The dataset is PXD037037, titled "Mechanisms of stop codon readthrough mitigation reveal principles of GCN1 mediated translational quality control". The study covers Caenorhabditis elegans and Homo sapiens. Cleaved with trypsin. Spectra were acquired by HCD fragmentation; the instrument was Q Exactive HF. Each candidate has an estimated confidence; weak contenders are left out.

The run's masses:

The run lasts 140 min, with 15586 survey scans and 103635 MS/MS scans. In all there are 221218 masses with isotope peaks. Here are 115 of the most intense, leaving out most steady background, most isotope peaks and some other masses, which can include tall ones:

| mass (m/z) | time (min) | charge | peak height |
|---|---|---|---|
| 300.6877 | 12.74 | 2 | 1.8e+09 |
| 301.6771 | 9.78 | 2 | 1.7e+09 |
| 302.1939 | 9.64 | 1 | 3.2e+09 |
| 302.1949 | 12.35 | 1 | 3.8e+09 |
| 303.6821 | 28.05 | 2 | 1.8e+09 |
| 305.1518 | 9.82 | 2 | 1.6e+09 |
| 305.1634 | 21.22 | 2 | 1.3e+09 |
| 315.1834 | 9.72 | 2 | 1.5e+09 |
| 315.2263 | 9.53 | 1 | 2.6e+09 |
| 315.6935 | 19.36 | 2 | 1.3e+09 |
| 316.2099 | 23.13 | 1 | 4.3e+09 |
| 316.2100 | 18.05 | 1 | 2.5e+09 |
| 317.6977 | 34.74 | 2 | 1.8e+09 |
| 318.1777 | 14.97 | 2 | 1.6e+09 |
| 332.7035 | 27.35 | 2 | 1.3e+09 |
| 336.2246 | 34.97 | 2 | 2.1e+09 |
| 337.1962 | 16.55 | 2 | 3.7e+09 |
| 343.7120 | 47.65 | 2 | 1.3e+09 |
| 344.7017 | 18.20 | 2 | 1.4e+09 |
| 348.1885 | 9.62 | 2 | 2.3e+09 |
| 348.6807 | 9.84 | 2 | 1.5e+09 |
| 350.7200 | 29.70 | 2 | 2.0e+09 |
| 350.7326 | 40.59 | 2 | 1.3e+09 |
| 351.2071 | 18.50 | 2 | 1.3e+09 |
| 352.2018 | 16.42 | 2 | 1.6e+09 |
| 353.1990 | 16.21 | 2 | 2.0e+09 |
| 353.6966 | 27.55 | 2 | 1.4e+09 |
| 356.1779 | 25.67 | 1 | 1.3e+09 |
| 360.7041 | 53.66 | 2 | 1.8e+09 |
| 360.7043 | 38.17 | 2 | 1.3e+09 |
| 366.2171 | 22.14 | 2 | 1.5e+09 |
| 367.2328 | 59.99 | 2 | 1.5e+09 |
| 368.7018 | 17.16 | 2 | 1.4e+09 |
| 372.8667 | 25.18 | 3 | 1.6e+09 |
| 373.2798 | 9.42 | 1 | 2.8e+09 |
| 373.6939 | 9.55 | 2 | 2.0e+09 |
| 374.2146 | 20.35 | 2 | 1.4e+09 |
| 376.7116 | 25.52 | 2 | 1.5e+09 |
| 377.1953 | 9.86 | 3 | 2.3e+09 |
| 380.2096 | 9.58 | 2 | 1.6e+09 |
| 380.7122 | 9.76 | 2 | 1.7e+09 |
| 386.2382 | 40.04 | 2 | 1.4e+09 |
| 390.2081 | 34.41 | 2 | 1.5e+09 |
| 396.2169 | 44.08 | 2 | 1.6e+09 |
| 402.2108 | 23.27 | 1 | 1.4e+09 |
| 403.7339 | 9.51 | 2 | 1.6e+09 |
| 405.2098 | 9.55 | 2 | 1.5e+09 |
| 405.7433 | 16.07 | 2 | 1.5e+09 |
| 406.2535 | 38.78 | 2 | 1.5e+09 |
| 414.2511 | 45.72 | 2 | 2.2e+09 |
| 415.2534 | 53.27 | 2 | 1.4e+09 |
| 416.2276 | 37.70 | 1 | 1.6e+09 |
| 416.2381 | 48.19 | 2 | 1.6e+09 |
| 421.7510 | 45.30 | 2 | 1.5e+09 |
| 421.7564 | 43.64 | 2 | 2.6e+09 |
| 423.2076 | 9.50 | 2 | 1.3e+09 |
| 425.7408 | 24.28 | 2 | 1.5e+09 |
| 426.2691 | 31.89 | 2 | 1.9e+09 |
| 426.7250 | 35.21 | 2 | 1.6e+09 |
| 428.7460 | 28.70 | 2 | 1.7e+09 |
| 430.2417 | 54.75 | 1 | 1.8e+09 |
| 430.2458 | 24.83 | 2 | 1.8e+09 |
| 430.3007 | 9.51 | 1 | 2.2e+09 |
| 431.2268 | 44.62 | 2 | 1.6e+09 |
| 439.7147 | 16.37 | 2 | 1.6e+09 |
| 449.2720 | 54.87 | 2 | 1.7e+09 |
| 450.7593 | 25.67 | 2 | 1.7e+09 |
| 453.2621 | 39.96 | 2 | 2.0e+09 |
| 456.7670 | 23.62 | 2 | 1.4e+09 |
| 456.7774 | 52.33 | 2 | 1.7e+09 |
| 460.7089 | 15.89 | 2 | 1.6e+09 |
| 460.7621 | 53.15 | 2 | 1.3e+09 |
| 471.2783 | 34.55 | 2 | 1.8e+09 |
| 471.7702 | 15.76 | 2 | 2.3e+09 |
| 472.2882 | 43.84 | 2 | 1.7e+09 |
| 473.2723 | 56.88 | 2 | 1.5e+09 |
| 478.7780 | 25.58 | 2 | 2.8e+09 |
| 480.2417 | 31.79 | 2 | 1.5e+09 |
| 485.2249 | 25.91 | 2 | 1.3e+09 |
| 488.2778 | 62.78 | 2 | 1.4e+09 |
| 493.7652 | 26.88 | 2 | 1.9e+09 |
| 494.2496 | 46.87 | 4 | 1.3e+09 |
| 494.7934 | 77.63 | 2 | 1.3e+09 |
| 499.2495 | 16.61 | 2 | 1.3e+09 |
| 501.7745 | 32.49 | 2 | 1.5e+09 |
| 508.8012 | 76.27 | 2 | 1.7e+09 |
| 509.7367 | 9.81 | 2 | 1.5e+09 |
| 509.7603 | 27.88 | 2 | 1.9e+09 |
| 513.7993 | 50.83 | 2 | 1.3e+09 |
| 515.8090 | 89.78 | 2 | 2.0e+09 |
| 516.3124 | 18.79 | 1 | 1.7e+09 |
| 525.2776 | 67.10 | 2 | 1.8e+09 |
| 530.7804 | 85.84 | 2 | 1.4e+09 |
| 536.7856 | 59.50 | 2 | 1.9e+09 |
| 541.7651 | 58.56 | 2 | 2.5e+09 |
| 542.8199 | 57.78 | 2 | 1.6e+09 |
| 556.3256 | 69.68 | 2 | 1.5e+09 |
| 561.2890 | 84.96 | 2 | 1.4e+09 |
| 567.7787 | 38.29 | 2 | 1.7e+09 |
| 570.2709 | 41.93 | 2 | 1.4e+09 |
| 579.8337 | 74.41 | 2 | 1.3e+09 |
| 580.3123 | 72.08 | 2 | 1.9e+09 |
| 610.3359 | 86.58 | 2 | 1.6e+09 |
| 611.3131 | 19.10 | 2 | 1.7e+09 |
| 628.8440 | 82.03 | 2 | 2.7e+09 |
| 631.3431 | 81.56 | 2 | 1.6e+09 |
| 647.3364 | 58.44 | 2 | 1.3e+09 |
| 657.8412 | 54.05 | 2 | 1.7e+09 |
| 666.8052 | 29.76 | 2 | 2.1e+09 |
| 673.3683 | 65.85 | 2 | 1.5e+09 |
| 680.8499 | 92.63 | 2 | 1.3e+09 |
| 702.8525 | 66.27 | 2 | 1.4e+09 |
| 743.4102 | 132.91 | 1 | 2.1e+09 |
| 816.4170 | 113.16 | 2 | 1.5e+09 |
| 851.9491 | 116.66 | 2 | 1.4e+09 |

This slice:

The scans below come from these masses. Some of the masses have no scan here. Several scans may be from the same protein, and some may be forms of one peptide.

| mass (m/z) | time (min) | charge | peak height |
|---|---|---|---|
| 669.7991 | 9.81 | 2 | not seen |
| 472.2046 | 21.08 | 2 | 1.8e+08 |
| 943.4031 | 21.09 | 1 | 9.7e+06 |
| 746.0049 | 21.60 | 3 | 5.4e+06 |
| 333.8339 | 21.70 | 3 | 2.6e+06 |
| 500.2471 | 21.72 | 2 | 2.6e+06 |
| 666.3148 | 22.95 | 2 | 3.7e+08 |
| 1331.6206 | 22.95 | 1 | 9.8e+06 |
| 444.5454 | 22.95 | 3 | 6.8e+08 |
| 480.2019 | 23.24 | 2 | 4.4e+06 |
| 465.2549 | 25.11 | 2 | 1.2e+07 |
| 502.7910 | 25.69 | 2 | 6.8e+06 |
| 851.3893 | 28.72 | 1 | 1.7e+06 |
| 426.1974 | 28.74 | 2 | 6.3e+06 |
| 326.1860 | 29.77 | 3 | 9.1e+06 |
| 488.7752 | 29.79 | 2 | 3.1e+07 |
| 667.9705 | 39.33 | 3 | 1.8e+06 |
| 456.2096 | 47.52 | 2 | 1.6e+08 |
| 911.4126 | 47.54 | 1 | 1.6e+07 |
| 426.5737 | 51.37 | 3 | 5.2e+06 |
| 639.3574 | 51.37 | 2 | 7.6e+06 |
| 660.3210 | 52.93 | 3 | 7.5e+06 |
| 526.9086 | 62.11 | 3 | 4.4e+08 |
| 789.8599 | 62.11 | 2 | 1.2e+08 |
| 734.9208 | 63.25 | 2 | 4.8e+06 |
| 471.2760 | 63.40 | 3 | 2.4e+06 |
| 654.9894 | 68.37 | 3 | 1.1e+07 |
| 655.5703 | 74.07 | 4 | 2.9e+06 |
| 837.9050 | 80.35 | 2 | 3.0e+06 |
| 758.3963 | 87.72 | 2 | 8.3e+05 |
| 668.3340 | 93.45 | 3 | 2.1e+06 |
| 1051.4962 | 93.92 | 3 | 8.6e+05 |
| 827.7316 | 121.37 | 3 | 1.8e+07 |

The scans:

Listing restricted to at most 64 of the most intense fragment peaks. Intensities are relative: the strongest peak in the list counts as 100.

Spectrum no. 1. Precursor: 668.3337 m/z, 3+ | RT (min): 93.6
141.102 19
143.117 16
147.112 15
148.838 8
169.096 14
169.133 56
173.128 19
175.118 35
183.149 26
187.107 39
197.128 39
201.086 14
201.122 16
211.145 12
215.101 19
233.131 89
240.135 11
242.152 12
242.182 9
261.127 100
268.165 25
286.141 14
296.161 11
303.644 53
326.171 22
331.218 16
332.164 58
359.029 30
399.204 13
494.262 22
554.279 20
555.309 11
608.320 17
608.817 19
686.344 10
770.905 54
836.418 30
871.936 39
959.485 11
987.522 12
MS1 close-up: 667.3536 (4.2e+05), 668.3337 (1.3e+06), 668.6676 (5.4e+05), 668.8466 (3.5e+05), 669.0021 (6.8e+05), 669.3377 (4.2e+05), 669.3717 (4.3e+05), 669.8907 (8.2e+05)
Peak labels:
m/z 261.127: b2
m/z 233.131: a2
m/z 332.164: b3
m/z 770.905: y13^2
m/z 197.128: b2-CH4SO
m/z 871.936: y15^2
m/z 175.118: y1
m/z 836.418: y14^2
m/z 183.149: internal PI-CO
m/z 268.165: b3-CH4SO
m/z 326.171: internal PID
m/z 494.262: y8^2
m/z 554.279: internal PIDLD
m/z 608.817: y10^2 M+1
m/z 173.128: internal LS-CO
m/z 608.320: y10^2
m/z 201.122: internal LS
m/z 331.218: y2
m/z 399.204: b4-CH4SO
m/z 987.522: y8
m/z 211.145: internal PI
First choice: M[+15.9949]LAMPIDLDTLSPEERR
Est. probability: 0.90
Source protein: Large ribosomal subunit protein mL55 (MRPL55, Q7Z7F7, Homo sapiens)

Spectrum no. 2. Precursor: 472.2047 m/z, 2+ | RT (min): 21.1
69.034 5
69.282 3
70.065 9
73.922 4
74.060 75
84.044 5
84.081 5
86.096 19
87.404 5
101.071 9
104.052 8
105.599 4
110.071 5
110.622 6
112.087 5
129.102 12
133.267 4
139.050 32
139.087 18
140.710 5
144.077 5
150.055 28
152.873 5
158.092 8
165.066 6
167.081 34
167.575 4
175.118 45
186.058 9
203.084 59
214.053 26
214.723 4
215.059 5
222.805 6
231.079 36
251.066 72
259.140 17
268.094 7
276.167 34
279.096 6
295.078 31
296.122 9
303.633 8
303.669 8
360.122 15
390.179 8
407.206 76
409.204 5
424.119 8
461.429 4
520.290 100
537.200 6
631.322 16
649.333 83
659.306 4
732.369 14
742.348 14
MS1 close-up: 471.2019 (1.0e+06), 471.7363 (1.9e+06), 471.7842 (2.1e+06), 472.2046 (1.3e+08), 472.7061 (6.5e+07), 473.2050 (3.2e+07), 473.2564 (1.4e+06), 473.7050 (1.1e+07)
Peak labels:
m/z 520.290: y4
m/z 649.333: y5
m/z 407.206: y3
m/z 74.060: imm T
m/z 175.118: y1
m/z 231.079: b2-CH4SO
m/z 276.167: y2
m/z 295.078: b2
m/z 86.096: imm L/I
m/z 259.140: y2-NH3
m/z 631.322: y5-H2O
m/z 360.122: b3-CH4SO
m/z 732.369: y6-CH4SO
m/z 158.092: y1-NH3
m/z 424.119: b3
m/z 104.052: imm M
m/z 390.179: y3-NH3
m/z 537.200: b4
m/z 112.087: imm R-NH3
m/z 84.044: imm E-H2O
First choice: M[+15.9949]M[+15.9949]EIMTR
Est. probability: 0.99
Source protein: Small ribosomal subunit protein eS1 (RPS3A, P61247, Homo sapiens)

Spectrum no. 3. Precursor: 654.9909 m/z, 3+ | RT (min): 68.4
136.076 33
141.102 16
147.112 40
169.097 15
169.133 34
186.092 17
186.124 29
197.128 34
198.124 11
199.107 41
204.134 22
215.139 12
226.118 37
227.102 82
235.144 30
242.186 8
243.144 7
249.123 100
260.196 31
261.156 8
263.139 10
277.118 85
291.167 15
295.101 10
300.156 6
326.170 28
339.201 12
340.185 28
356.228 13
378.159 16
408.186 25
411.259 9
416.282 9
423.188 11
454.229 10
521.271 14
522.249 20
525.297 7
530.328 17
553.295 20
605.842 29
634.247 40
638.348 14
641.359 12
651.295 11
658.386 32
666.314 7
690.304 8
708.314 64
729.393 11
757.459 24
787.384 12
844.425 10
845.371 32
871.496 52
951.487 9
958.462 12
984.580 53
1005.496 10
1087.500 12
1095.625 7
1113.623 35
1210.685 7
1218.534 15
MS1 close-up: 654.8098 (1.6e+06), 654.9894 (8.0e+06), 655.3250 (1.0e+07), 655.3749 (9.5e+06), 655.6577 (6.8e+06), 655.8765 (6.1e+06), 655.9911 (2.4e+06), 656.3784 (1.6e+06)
Peak labels:
m/z 249.123: a2
m/z 277.118: b2
m/z 708.314: y8
m/z 147.112: y1
m/z 845.371: y9
m/z 186.124: y2-H2O
m/z 204.134: y2
m/z 522.249: y6
m/z 1218.534: y12
m/z 291.167: y3
m/z 356.228: internal LGK[+57.0215]
m/z 1087.500: y11
m/z 787.384: y15^2
m/z 958.462: y10
m/z 651.295: y7
m/z 423.188: y9^2
m/z 1005.496: b8
m/z 690.304: y8-H2O
m/z 666.314: y13^2
m/z 300.156: internal ELG
First choice: FELGK[+57.0215]LMELHGEGSSSGK
Est. probability: 0.75
Source protein: Small ribosomal subunit protein eS1 (RPS3A, P61247, Homo sapiens), if the peptide is right

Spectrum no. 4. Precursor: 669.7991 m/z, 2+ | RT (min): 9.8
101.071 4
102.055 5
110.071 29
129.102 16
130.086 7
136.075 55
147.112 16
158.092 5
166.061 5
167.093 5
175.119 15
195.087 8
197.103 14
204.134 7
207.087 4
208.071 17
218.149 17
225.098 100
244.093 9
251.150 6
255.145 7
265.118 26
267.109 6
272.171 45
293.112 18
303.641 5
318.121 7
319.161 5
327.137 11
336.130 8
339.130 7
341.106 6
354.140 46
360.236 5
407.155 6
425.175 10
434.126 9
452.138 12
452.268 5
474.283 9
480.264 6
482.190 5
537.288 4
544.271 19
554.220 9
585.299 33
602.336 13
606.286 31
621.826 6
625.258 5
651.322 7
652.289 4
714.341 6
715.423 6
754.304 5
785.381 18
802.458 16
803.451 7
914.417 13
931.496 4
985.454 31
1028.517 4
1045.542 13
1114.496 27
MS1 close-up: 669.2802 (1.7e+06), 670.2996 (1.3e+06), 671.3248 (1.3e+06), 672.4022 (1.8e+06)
Peak labels:
m/z 225.098: b2
m/z 354.140: b3
m/z 272.171: y2
m/z 585.299: y5
m/z 985.454: y9
m/z 110.071: imm H
m/z 1114.496: y10
m/z 785.381: y7
m/z 175.119: y1
m/z 197.103: a2
m/z 914.417: y8
m/z 425.175: b4
m/z 554.220: b5
m/z 336.130: b3-H2O
m/z 255.145: y2-NH3
m/z 714.341: y6
m/z 267.109: internal HE
m/z 754.304: b7
m/z 625.258: b6
m/z 102.055: imm E
m/z 158.092: y1-NH3
m/z 207.087: b2-H2O
First choice: SHEAEAEPSEPR
Est. probability: 0.99
Source protein: Protein MANBAL (MANBAL, Q9NQG1, Homo sapiens)

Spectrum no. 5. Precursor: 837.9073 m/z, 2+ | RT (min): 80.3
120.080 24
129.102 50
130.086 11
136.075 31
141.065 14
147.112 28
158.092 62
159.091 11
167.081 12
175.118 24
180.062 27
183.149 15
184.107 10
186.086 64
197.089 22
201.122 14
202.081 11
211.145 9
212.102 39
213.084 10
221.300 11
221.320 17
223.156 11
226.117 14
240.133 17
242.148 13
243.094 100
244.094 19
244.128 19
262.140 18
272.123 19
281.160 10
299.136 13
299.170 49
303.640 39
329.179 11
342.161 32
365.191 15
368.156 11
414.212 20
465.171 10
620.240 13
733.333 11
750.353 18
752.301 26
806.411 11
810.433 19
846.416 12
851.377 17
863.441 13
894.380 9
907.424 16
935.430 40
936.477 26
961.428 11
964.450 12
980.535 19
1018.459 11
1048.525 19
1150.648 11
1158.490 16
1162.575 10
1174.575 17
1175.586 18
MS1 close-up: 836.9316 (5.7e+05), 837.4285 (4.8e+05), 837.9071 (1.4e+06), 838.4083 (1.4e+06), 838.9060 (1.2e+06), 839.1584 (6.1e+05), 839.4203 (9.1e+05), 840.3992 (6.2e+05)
Peak labels: -
First choice: no peptide assigned

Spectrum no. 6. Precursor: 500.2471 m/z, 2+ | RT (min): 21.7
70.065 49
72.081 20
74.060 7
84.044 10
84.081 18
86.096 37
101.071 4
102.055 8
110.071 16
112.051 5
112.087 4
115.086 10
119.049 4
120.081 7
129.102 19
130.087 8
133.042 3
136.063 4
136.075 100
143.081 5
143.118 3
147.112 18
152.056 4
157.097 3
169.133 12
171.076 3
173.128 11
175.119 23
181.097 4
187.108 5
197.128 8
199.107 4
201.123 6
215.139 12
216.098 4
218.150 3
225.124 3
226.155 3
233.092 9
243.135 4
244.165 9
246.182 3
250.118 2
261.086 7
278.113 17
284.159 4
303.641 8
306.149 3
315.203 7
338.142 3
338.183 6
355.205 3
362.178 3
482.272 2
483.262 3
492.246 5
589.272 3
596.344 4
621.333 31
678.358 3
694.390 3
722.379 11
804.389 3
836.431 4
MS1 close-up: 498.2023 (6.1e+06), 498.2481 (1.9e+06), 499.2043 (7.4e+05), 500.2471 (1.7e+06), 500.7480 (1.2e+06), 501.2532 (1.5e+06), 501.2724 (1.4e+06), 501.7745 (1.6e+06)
Peak labels:
m/z 136.075: imm Y
m/z 70.065: imm P
m/z 621.333: y5
m/z 175.119: y1
m/z 72.081: imm V
m/z 278.113: b2
m/z 169.133: internal PV-CO
m/z 722.379: y6
m/z 197.128: internal PV
m/z 261.086: b2-NH3
m/z 74.060: imm T
m/z 338.183: y2
m/z 187.108: internal VS
m/z 284.159: internal PVS
m/z 199.107: internal TP
m/z 181.097: internal TP-H2O
m/z 112.087: imm R-NH3
m/z 216.098: internal NT
m/z 836.431: y7
m/z 250.118: a2
First choice: YNTPVSYR
Est. probability: 0.95
Source protein: Long-chain-fatty-acid--CoA ligase ACSBG2 (ACSBG2, Q5FVE4, Homo sapiens)

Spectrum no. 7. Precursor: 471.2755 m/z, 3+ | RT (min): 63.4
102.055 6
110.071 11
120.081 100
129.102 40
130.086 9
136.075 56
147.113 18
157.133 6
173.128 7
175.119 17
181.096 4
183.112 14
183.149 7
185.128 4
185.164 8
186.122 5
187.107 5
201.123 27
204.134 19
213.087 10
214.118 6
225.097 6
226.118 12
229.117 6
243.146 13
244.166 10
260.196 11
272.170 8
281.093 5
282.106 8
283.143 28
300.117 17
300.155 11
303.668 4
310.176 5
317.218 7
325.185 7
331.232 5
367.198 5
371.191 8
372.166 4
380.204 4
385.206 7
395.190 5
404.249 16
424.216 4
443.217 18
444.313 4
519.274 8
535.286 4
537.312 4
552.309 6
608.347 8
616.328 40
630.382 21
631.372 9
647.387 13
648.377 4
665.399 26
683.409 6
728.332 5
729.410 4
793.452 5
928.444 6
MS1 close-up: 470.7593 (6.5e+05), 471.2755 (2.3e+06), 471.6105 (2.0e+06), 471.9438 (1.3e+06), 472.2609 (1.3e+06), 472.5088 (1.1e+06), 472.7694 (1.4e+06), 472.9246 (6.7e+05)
Peak labels:
m/z 616.328: y6
m/z 129.102: y1-H2O
m/z 201.123: a2
m/z 665.399: b6-H2O
m/z 204.134: y2
m/z 147.113: y1
m/z 300.117: internal PDS
m/z 404.249: y4
m/z 300.155: y6-NH3^2
m/z 130.086: y1-NH3
m/z 519.274: y5
m/z 282.106: internal PDS-H2O
m/z 317.218: y3
m/z 102.055: a1
m/z 229.117: b2
m/z 552.309: b5-H2O
m/z 683.409: b6
m/z 187.107: y2-NH3
m/z 310.176: b3-H2O
m/z 186.122: y2-H2O
m/z 729.410: y7
m/z 424.216: b4-H2O
First choice: EVVNKLIPDSIGK
Est. probability: 0.99
Source protein: Small ribosomal subunit protein eS1 (RPS3A, P61247, Homo sapiens)

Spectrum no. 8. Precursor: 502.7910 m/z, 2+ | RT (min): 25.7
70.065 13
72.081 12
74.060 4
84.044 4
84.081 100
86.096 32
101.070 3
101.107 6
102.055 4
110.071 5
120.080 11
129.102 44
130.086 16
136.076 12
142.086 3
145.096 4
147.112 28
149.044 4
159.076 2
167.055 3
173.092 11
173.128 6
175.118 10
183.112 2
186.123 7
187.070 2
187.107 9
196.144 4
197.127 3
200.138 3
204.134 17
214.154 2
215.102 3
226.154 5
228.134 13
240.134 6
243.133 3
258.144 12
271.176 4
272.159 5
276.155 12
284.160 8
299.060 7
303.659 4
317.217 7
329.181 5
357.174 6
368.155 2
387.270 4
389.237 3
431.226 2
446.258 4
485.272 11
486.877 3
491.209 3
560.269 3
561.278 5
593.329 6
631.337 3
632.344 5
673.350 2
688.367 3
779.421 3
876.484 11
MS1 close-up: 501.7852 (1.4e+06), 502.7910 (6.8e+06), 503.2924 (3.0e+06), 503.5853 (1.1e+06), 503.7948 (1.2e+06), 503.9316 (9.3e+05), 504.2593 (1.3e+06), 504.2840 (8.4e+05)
Peak labels:
m/z 84.081: imm K-NH3
m/z 129.102: y1-H2O
m/z 86.096: imm L/I
m/z 147.112: y1
m/z 204.134: y2
m/z 130.086: y1-NH3
m/z 70.065: imm P
m/z 120.080: imm F
m/z 876.484: y7
m/z 187.107: y2-NH3
m/z 317.217: y3
m/z 186.123: y2-H2O
m/z 101.107: a1
m/z 593.329: y5
m/z 226.154: b2
m/z 102.055: imm E
m/z 84.044: imm E-H2O
m/z 446.258: y4
m/z 779.421: y6
m/z 560.269: internal PK[+58.0055]FE
m/z 688.367: b5
m/z 673.350: internal PK[+58.0055]FEL
m/z 431.226: internal PK[+58.0055]F
First choice: KPK[+58.0055]FELGK
Est. probability: 0.75
Source protein: Small ribosomal subunit protein eS1 (RPS3A, P61247, Homo sapiens), if the peptide is right

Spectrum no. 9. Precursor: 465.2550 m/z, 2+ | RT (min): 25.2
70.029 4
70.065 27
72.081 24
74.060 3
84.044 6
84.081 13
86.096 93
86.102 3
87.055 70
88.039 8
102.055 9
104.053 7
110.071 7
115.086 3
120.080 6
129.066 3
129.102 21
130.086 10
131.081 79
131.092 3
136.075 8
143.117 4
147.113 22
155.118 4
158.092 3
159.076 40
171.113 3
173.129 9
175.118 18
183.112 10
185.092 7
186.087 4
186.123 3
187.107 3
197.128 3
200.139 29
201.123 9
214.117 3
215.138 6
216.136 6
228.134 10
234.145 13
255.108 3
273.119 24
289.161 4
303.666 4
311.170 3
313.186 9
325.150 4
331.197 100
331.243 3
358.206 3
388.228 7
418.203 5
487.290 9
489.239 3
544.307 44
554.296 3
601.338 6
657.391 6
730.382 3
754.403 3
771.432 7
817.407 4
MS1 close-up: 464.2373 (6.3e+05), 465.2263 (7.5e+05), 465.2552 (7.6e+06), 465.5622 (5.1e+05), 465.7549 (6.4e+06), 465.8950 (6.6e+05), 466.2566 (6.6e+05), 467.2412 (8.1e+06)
Peak labels:
m/z 331.197: y3
m/z 86.096: imm L/I
m/z 131.081: a2
m/z 87.055: imm N
m/z 544.307: y6
m/z 159.076: b2
m/z 200.139: internal NL-CO
m/z 70.065: imm P
m/z 273.119: b3
m/z 72.081: imm V
m/z 147.113: y1
m/z 129.102: y1-H2O
m/z 234.145: y2
m/z 84.081: imm K-NH3
m/z 228.134: internal NL
m/z 130.086: y1-NH3
m/z 313.186: y3-H2O
m/z 487.290: y5
m/z 185.092: internal PS
m/z 771.432: y8
m/z 657.391: y7
m/z 216.136: y2-H2O
m/z 143.117: internal LG-CO
m/z 186.087: internal AN
m/z 754.403: y8-NH3
m/z 197.128: internal VP
m/z 214.117: internal GGV
m/z 311.170: internal GGVP
m/z 171.113: internal LG
m/z 255.108: b3-H2O
m/z 158.092: internal AN-CO
First choice: SANLGGVPSK
Est. probability: 0.99
Source protein: Thioredoxin reductase-like selenoprotein T (SELENOT, P62341, Homo sapiens)

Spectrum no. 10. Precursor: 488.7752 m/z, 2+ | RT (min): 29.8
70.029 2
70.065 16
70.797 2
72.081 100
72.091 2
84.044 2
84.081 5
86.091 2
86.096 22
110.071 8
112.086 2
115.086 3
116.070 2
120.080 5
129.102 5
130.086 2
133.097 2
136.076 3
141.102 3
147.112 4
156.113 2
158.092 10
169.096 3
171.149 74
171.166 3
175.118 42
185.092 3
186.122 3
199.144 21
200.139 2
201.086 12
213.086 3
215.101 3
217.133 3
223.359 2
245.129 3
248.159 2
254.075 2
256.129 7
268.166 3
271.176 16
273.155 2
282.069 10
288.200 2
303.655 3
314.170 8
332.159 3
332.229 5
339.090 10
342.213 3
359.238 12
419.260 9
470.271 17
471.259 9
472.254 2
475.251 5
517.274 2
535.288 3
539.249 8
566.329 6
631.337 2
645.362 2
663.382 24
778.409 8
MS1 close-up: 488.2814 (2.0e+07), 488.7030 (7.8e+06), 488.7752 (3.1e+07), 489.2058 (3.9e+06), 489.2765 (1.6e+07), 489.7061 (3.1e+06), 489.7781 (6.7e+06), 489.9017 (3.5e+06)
Peak labels:
m/z 72.081: imm V
m/z 171.149: a2
m/z 663.382: y5
m/z 199.144: b2
m/z 70.065: imm P
m/z 419.260: y3
m/z 314.170: b3
m/z 778.409: y6
m/z 566.329: y4
m/z 129.102: y1-H2O
m/z 332.229: y2
m/z 120.080: imm F
m/z 84.081: imm K-NH3
m/z 147.112: y1
m/z 185.092: internal DP-CO
m/z 215.101: internal VD
m/z 213.086: internal DP
m/z 217.133: internal PF-CO
m/z 332.159: internal PFS
m/z 245.129: internal PF
m/z 130.086: y1-NH3
m/z 517.274: internal PFSK[+57.0215]
m/z 273.155: internal SK[+57.0215]
First choice: VVDPFSK[+57.0215]K
Est. probability: 0.90
Source protein: Small ribosomal subunit protein eS1 (RPS3A, P61247, Homo sapiens)

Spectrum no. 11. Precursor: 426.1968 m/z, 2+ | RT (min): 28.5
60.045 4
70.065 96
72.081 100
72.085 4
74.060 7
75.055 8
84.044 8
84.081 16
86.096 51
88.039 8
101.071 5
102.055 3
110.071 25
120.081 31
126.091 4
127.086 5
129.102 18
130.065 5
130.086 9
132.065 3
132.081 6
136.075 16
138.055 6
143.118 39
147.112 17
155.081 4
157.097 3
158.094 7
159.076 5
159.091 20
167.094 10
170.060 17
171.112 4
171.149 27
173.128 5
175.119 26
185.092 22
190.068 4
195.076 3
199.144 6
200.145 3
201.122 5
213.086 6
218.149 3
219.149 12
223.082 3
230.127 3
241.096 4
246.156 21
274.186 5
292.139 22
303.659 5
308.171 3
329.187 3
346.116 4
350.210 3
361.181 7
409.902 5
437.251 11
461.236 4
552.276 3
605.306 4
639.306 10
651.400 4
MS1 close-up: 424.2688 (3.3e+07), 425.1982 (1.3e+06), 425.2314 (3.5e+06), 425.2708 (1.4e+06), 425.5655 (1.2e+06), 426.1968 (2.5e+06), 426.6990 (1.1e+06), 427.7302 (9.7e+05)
Peak labels:
m/z 72.081: imm V
m/z 70.065: imm P
m/z 175.119: y1
m/z 185.092: a2
m/z 136.075: imm Y
m/z 437.251: y3
m/z 639.306: y5
m/z 88.039: a1
m/z 158.094: y1-NH3
m/z 213.086: b2
m/z 274.186: y2
m/z 60.045: imm S
m/z 552.276: y4
m/z 195.076: b2-H2O
First choice: DPSDYVR
Est. probability: 0.99
Source protein: RNA-binding protein 42 (RBM42, Q9BTD8, Homo sapiens)

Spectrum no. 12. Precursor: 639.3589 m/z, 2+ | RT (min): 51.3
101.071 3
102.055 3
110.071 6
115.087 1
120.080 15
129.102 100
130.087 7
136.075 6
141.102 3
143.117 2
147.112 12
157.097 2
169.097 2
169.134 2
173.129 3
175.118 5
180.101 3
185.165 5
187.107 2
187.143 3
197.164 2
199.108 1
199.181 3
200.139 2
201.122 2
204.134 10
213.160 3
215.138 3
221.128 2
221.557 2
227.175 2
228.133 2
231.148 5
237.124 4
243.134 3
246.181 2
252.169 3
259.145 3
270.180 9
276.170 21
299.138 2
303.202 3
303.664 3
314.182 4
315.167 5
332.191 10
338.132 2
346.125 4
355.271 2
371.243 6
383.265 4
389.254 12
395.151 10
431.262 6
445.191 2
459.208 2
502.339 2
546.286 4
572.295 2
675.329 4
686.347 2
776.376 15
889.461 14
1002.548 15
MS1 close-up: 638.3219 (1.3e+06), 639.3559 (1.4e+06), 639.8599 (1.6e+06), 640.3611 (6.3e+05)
Peak labels:
m/z 129.102: y1-H2O
m/z 276.170: b2
m/z 776.376: y7
m/z 120.080: imm F
m/z 1002.548: y9
m/z 889.461: y8
m/z 389.254: b3
m/z 147.112: y1
m/z 204.134: y2
m/z 332.191: y3
m/z 130.087: y1-NH3
m/z 371.243: b3-H2O
m/z 431.262: y4
m/z 315.167: y3-NH3
m/z 546.286: y5
m/z 346.125: internal TED
m/z 314.182: y3-H2O
m/z 675.329: y6
m/z 101.071: imm Q
m/z 102.055: imm E
m/z 215.138: internal IT
m/z 259.145: b2-NH3
m/z 187.143: internal IT-CO
m/z 199.181: internal LI-CO
m/z 227.175: internal LI
m/z 187.107: y2-NH3
m/z 228.133: internal VQ
m/z 445.191: internal TEDV
m/z 355.271: internal KLI
m/z 200.139: internal VQ-CO
m/z 459.208: internal ITED
m/z 502.339: b4
First choice: FKLITEDVQGK
Est. probability: 0.99
Source protein: Small ribosomal subunit protein eS1 (RPS3A, P61247, Homo sapiens)

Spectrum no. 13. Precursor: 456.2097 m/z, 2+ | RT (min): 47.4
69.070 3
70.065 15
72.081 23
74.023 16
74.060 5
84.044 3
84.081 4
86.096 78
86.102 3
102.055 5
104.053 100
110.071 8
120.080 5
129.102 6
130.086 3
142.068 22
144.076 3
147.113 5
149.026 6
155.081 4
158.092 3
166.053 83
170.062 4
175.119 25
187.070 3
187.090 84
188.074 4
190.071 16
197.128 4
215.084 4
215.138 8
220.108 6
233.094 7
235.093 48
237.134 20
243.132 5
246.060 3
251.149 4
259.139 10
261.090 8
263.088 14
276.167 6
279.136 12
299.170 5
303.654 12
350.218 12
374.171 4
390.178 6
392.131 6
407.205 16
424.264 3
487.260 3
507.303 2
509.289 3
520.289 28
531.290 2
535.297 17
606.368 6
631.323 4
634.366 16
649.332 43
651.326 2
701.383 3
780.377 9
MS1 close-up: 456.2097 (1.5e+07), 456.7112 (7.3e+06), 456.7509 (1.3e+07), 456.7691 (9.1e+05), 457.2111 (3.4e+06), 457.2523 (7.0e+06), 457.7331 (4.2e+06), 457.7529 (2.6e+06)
Compared with scan 2, this peptide measures about 31.99 Da lighter. The peaks in common include that scan's y1, y2, y3, y4 and y5. Moved by the same mass: that scan's b2 to 263.088, b3 to 392.131.
Peak labels:
m/z 104.053: imm M
m/z 86.096: imm L/I
m/z 235.093: a2
m/z 649.332: y5
m/z 520.289: y4
m/z 175.119: y1
m/z 407.205: y3
m/z 263.088: b2
m/z 259.139: y2-NH3
m/z 780.377: y6
m/z 215.138: internal EI-CO
m/z 261.090: internal ME
m/z 233.094: internal MT
m/z 276.167: y2
m/z 392.131: b3
m/z 390.178: y3-NH3
m/z 74.060: imm T
m/z 102.055: imm E
m/z 243.132: internal EI
m/z 215.084: internal MT-H2O
m/z 374.171: internal MEI
m/z 631.323: y5-H2O
m/z 158.092: y1-NH3
m/z 84.044: imm E-H2O
First choice: MMEIMTR
Est. probability: 0.99
Source protein: Small ribosomal subunit protein eS1 (RPS3A, P61247, Homo sapiens)

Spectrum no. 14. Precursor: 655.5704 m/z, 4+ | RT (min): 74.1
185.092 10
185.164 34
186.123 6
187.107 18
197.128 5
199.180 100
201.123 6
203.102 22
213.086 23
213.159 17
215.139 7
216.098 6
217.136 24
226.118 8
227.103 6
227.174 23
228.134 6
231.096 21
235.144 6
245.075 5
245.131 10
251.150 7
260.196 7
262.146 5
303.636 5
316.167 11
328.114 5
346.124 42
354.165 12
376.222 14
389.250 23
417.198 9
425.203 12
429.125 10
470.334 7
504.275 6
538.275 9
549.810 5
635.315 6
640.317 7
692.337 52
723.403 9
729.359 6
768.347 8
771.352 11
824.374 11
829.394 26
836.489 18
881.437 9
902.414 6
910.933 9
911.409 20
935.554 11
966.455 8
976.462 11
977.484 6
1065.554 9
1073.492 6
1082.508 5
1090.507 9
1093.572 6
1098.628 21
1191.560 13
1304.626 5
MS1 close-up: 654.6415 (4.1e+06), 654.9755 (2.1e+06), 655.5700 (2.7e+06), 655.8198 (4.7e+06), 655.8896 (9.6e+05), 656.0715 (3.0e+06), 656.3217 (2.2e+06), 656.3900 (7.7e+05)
Peak labels:
m/z 199.180: a2
m/z 692.337: y6
m/z 346.124: internal TED
m/z 829.394: y7
m/z 227.174: b2
m/z 389.250: y3
m/z 1191.560: y10
m/z 976.462: y8
m/z 1090.507: y9
m/z 910.933: y15^2
m/z 635.315: y5
m/z 504.275: y4
m/z 902.414: y15-NH3^2
m/z 186.123: y3-H2O^2
m/z 328.114: internal TED-H2O
m/z 1304.626: y11
First choice: LITEDVQGK[+57.0215]NC[+57.0215]LTNFHGMDLTR
Est. probability: 0.70
Source protein: Small ribosomal subunit protein eS1 (RPS3A, P61247, Homo sapiens), if the peptide is right

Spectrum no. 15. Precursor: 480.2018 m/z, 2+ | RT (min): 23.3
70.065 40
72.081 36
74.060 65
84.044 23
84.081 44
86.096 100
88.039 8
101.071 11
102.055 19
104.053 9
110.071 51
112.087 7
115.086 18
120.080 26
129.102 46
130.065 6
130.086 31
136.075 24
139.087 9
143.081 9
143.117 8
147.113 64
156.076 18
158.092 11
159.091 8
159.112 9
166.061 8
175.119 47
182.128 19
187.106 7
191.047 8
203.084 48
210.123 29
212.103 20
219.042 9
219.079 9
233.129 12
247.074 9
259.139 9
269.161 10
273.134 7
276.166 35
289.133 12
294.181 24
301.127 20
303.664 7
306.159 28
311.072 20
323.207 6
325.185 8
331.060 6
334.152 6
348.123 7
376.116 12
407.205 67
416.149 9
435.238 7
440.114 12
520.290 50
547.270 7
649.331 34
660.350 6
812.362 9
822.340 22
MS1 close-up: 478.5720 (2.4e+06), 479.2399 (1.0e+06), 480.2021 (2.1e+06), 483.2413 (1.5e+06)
Relative to scan 2, this peptide measures about 15.99 Da heavier. Recurring here: scan 2's y1, y2, y3, y4 and y5. Shifted by that mass: that scan's b2 to 311.072, b3 to 440.114.
Peak labels:
m/z 86.096: imm L/I
m/z 407.205: y3
m/z 74.060: imm T
m/z 520.290: y4
m/z 175.119: y1
m/z 276.166: y2
m/z 649.331: y5
m/z 84.044: imm E-H2O
m/z 311.072: b2
m/z 102.055: imm E
m/z 440.114: b3
m/z 376.116: b3-CH4SO
m/z 158.092: y1-NH3
m/z 259.139: y2-NH3
m/z 812.362: y6
m/z 247.074: b2-CH4SO
m/z 104.053: imm M
m/z 112.087: imm R-NH3
First choice: M[+15.9949]M[+31.9898]EIMTR
Est. probability: 0.90
Source protein: Small ribosomal subunit protein eS1 (RPS3A, P61247, Homo sapiens)

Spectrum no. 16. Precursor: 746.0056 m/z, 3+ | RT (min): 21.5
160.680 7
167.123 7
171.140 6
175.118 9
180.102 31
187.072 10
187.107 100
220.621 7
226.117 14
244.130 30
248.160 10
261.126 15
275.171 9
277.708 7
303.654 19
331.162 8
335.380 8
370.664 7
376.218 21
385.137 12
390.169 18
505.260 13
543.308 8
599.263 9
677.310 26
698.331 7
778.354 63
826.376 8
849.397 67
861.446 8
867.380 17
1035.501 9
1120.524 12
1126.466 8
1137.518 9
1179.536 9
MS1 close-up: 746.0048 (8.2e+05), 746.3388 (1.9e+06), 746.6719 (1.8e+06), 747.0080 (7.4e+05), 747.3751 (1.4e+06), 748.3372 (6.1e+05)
Peak labels:
m/z 849.397: y9
m/z 778.354: y8
m/z 180.102: y4-NH3^2
m/z 244.130: y5-H2O^2
m/z 677.310: y7
m/z 376.218: y4
m/z 390.169: b3
m/z 867.380: y18^2
m/z 261.126: b2
m/z 505.260: y5
m/z 187.072: internal GE
m/z 1035.501: y10
m/z 1137.518: b12-CH4SO
m/z 1179.536: y12
m/z 275.171: y3
m/z 826.376: b7
m/z 331.162: internal SGK[+58.0055]
First choice: LM[+15.9949]ELHGEGSSSGK[+58.0055]ATGDETGAK
Est. probability: 0.70
Source protein: Small ribosomal subunit protein eS1 (RPS3A, P61247, Homo sapiens), if the peptide is right

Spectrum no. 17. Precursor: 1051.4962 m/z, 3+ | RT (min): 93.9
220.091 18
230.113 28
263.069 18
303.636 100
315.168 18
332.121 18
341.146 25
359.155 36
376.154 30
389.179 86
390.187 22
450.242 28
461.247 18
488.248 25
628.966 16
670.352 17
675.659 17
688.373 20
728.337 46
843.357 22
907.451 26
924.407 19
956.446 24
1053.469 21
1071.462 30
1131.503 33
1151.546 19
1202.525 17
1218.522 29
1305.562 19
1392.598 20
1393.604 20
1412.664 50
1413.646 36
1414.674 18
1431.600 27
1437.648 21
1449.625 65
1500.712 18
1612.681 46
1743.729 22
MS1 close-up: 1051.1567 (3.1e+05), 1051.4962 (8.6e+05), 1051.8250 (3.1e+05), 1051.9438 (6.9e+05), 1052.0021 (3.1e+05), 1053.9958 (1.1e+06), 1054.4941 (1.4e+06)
Peak labels: -
First choice: none found
A peptide near this m/z would explain some peaks: SAAEMYGSSFDLDYDFQR, charge 2, m/z 1051.44; its peaks: b3 230.113, b4 359.155, y3 450.242, y5 728.337, y6 843.357, y7 956.446, y11 1392.598, y12 1449.625, y13 1612.681, y14 1743.729

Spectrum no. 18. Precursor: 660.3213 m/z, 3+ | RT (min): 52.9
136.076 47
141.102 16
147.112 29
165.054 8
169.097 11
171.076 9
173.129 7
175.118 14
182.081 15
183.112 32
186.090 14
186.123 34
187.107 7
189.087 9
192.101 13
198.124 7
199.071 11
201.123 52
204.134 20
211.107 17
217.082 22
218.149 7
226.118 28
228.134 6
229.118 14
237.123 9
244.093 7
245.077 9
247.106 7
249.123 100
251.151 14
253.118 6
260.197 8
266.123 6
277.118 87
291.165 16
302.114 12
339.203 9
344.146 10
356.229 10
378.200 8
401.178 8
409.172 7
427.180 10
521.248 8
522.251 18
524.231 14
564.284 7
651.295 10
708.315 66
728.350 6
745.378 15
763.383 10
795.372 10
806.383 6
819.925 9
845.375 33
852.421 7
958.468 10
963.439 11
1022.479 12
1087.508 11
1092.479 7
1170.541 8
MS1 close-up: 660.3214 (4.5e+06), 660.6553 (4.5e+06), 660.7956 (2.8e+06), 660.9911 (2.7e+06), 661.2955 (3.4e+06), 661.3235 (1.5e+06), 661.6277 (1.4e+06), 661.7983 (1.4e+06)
Peak labels:
m/z 249.123: a2
m/z 277.118: b2
m/z 708.315: y8
m/z 186.123: y2-H2O
m/z 845.375: y9
m/z 147.112: y1
m/z 204.134: y2
m/z 522.251: y6
m/z 291.165: y3
m/z 251.151: internal LH
m/z 1087.508: y11
m/z 651.295: y7
m/z 356.229: internal LGK[+57.0215]
m/z 1170.541: y12-CH4SO
m/z 378.200: y4
m/z 187.107: y2-NH3
m/z 244.093: internal GEG
m/z 253.118: y6-NH3^2
First choice: FELGK[+57.0215]LM[+15.9949]ELHGEGSSSGK
Est. probability: 0.70
Source protein: Small ribosomal subunit protein eS1 (RPS3A, P61247, Homo sapiens), if the peptide is right

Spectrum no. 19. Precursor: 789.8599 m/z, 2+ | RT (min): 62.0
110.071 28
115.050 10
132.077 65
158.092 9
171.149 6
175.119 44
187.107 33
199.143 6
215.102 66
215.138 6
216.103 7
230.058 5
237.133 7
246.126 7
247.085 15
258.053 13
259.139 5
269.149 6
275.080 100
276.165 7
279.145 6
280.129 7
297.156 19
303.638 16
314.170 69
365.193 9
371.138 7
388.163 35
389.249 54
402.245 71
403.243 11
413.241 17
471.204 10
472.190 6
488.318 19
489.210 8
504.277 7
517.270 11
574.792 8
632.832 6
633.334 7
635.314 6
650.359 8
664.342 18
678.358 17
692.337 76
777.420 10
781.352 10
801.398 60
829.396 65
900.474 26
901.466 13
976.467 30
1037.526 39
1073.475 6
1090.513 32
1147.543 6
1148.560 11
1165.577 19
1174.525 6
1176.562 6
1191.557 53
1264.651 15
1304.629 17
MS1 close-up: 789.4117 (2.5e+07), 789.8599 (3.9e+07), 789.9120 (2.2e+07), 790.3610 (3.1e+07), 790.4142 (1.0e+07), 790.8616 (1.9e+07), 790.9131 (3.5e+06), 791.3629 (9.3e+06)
Peak labels:
m/z 275.080: b2
m/z 692.337: y6
m/z 829.396: y7
m/z 389.249: y3
m/z 1191.557: y10
m/z 175.119: y1
m/z 388.163: b3
m/z 1090.513: y9
m/z 976.467: y8
m/z 110.071: imm H
m/z 1304.629: y11
m/z 247.085: a2
m/z 258.053: b2-NH3
m/z 781.352: precursor-NH3^2
m/z 471.204: b4-H2O
m/z 158.092: y1-NH3
m/z 489.210: b4
m/z 504.277: y4
m/z 371.138: b3-NH3
m/z 276.165: y2
m/z 1073.475: y9-NH3
m/z 1174.525: y10-NH3
m/z 635.314: y5
m/z 472.190: b4-NH3
m/z 215.138: internal LT
m/z 259.139: y2-NH3
First choice: NC[+57.0215]LTNFHGMDLTR
Est. probability: 0.99
Source protein: Small ribosomal subunit protein eS1 (RPS3A, P61247, Homo sapiens)
Likely interfering peptide: DVVVQHVHFDGLGR, charge 2, m/z 789.41; its peaks: b2 215.102, b3 314.170, y4 402.245, b4 413.241, y5 517.270, y6 664.342, b6 678.358, b7 777.420, y7 801.398, y9 1037.526, y10 1165.577, y11 1264.651

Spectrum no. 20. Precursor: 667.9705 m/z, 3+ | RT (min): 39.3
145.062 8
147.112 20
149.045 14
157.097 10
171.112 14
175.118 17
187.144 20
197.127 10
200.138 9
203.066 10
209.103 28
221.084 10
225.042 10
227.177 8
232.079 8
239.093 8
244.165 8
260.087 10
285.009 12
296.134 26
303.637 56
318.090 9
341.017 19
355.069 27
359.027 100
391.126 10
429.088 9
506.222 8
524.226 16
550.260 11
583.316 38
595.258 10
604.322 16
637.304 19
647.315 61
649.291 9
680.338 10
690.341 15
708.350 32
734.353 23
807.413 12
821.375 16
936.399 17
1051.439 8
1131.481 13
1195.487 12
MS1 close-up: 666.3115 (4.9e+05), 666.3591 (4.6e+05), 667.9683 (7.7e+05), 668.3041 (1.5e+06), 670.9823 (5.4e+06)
Peak labels:
m/z 647.315: y6
m/z 583.316: y6-CH4SO
m/z 708.350: b7
m/z 209.103: b2
m/z 296.134: b3
m/z 734.353: y7
m/z 147.112: y1
m/z 637.304: b6
m/z 936.399: y9
m/z 524.226: b5
m/z 821.375: y8
m/z 690.341: b7-H2O
m/z 1131.481: y12-CH4SO
m/z 807.413: b8
m/z 1195.487: y12
m/z 550.260: y5
m/z 260.087: internal GSD
m/z 200.138: y2-H2O
m/z 318.090: internal SDD
m/z 506.222: b5-H2O
m/z 1051.439: y10
First choice: AHSPMIAVGSDDSSPNAM[+15.9949]AK
Est. probability: 0.99
Source protein: Nucleoporin SEH1 (SEH1L, Q96EE3, Homo sapiens)

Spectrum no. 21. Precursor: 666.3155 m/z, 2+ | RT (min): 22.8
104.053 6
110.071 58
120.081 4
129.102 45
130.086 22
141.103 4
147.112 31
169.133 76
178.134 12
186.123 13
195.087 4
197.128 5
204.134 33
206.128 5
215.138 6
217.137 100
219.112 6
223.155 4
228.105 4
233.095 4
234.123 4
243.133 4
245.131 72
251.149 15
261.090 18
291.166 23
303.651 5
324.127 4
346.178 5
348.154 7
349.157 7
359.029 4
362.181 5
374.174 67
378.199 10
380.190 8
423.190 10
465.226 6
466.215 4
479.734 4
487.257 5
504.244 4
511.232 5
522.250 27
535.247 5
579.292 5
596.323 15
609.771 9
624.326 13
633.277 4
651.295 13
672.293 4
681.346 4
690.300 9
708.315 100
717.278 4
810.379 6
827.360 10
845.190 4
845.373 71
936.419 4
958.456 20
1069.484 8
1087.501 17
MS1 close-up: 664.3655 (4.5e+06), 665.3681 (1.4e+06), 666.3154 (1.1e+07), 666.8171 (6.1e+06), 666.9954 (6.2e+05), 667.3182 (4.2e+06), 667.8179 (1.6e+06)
Peak labels:
m/z 217.137: a2
m/z 708.315: y8
m/z 245.131: b2
m/z 845.373: y9
m/z 374.174: b3
m/z 110.071: imm H
m/z 129.102: y1-H2O
m/z 204.134: y2
m/z 147.112: y1
m/z 522.250: y6
m/z 291.166: y3
m/z 130.086: y1-NH3
m/z 958.456: y10
m/z 261.090: internal ME
m/z 1087.501: y11
m/z 251.149: internal LH
m/z 186.123: y2-H2O
m/z 651.295: y7
m/z 378.199: y4
m/z 423.190: y9^2
m/z 827.360: y9-H2O
m/z 609.771: y12^2
m/z 690.300: y8-H2O
m/z 380.190: internal ELH
m/z 1069.484: y11-H2O
m/z 215.138: internal EL-CO
m/z 104.053: imm M
m/z 465.226: y5
m/z 810.379: b7
m/z 362.181: internal ELH-H2O
m/z 535.247: y11-H2O^2
m/z 487.257: b4
m/z 346.178: a3
m/z 511.232: internal MELH
m/z 223.155: internal LH-CO
m/z 195.087: internal HG
m/z 479.734: y10^2
m/z 243.133: internal EL
m/z 633.277: y7-H2O
m/z 504.244: y6-H2O
m/z 233.095: internal ME-CO
m/z 324.127: internal HGE
m/z 936.419: b9-H2O
First choice: LMELHGEGSSSGK
Est. probability: 0.99
Source protein: Small ribosomal subunit protein eS1 (RPS3A, P61247, Homo sapiens)

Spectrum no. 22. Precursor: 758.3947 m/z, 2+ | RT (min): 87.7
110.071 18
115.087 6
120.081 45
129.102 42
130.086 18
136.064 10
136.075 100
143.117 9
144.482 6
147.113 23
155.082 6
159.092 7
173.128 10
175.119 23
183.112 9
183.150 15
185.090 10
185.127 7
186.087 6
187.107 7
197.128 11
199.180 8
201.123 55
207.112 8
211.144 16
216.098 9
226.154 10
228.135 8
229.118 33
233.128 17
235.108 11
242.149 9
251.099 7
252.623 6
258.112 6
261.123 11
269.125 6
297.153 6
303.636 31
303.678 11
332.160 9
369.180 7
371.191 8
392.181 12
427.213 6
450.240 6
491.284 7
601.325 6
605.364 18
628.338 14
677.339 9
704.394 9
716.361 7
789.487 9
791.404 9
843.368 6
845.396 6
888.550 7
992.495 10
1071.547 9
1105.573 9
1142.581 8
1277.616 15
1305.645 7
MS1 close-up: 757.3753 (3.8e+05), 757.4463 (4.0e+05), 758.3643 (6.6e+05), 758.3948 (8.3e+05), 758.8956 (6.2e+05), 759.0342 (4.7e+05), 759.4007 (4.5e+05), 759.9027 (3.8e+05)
Peak labels:
m/z 136.075: imm Y
m/z 120.081: imm F
m/z 129.102: y1-H2O
m/z 147.113: y1
m/z 130.086: y1-NH3
m/z 211.144: b2
m/z 183.150: a2
m/z 704.394: y8
m/z 332.160: internal PYA
m/z 1071.547: y11
m/z 1142.581: y12
m/z 491.284: y5
m/z 1305.645: y13
First choice: LPYAGYFGGVSGLSK
Est. probability: 0.90
Source protein: Beta-1,4-galactosyltransferase 2 (B4GALT2, O60909, Homo sapiens)

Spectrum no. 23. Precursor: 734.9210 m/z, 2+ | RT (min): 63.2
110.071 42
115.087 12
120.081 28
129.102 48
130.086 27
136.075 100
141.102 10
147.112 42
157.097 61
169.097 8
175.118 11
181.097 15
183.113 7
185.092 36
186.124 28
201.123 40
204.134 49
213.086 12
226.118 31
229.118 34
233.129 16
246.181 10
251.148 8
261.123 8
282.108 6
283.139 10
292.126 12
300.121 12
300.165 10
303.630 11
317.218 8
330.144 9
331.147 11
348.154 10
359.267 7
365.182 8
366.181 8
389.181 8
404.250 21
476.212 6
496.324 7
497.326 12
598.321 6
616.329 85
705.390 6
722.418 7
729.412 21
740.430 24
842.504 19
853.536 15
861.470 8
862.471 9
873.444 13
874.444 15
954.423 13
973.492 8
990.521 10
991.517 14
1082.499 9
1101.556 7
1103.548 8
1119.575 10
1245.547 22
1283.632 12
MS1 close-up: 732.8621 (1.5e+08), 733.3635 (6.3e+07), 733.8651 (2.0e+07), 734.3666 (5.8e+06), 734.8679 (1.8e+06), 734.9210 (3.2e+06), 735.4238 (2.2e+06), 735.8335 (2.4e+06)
Compared with scan 7, the neutral mass is about 57.02 Da heavier. The peaks in common include that scan's b2, y1, y2, y3, y4, y6 and y7. Shifted by that mass: that scan's b6 to 740.430.
Peak labels:
m/z 616.329: y6
m/z 204.134: y2
m/z 129.102: y1-H2O
m/z 147.112: y1
m/z 201.123: a2
m/z 229.118: b2
m/z 186.124: y2-H2O
m/z 130.086: y1-NH3
m/z 740.430: b6
m/z 404.250: y4
m/z 729.412: y7
m/z 842.504: y8
m/z 300.121: internal PDS
m/z 317.218: y3
m/z 722.418: b6-H2O
m/z 598.321: y6-H2O
m/z 282.108: internal PDS-H2O
First choice: EVVNK[+57.0215]LIPDSIGK
Est. probability: 0.70
Source protein: Small ribosomal subunit protein eS1 (RPS3A, P61247, Homo sapiens), if the peptide is right

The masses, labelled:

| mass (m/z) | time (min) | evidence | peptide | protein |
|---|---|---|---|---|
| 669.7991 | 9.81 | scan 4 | SHEAEAEPSEPR | MANBAL |
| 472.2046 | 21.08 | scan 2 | M[+15.9949]M[+15.9949]EIMTR | RPS3A |
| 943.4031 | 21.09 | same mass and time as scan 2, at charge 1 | M[+15.9949]M[+15.9949]EIMTR | RPS3A |
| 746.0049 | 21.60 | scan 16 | LM[+15.9949]ELHGEGSSSGK[+58.0055]ATGDETGAK (uncertain) | RPS3A, if the peptide is right |
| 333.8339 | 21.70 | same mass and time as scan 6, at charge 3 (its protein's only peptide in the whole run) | YNTPVSYR | ACSBG2 (rests on one peptide) |
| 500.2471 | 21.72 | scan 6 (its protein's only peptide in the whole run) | YNTPVSYR | ACSBG2 (rests on one peptide) |
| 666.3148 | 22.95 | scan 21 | LMELHGEGSSSGK | RPS3A |
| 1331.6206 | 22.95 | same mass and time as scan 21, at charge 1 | LMELHGEGSSSGK | RPS3A |
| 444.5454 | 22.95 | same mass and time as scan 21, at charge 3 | LMELHGEGSSSGK | RPS3A |
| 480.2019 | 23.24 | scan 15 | M[+15.9949]M[+31.9898]EIMTR | RPS3A |
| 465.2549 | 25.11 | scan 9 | SANLGGVPSK | SELENOT |
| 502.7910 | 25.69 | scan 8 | KPK[+58.0055]FELGK (uncertain) | RPS3A, if the peptide is right |
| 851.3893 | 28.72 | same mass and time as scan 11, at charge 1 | DPSDYVR | RBM42 |
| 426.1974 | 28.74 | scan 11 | DPSDYVR | RBM42 |
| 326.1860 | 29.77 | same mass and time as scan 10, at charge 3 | VVDPFSK[+57.0215]K | RPS3A |
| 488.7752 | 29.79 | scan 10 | VVDPFSK[+57.0215]K | RPS3A |
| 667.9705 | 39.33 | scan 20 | AHSPMIAVGSDDSSPNAM[+15.9949]AK | SEH1L |
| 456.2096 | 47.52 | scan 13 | MMEIMTR | RPS3A |
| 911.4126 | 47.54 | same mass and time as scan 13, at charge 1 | MMEIMTR | RPS3A |
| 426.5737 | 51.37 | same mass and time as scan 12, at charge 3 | FKLITEDVQGK | RPS3A |
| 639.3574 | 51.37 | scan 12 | FKLITEDVQGK | RPS3A |
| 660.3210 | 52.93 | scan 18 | FELGK[+57.0215]LM[+15.9949]ELHGEGSSSGK (uncertain) | RPS3A, if the peptide is right |
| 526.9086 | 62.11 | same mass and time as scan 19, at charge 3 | NC[+57.0215]LTNFHGMDLTR | RPS3A |
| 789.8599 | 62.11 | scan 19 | NC[+57.0215]LTNFHGMDLTR | RPS3A |
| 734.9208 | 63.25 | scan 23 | EVVNK[+57.0215]LIPDSIGK (uncertain) | RPS3A, if the peptide is right |
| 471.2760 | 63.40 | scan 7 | EVVNKLIPDSIGK | RPS3A |
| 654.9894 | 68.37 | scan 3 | FELGK[+57.0215]LMELHGEGSSSGK (uncertain) | RPS3A, if the peptide is right |
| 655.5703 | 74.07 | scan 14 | LITEDVQGK[+57.0215]NC[+57.0215]LTNFHGMDLTR (uncertain) | RPS3A, if the peptide is right |
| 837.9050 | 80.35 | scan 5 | unlabelled | - |
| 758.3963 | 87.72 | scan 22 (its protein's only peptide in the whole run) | LPYAGYFGGVSGLSK | B4GALT2 (rests on one peptide) |
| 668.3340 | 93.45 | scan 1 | M[+15.9949]LAMPIDLDTLSPEERR | MRPL55 |
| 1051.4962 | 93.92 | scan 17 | unlabelled | - |
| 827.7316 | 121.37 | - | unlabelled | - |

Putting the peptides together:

- Scans 2, 7, 10, 12, 13, 15, 19 and 21: 6 peptides of Small ribosomal subunit protein eS1 (RPS3A, P61247, Homo sapiens). These scans cover residues 21-28, 84-107, 168-174, 183-195 and 228-240 of its 264 residues. Scans 3, 8, 14, 16, 18 and 23 may belong here too.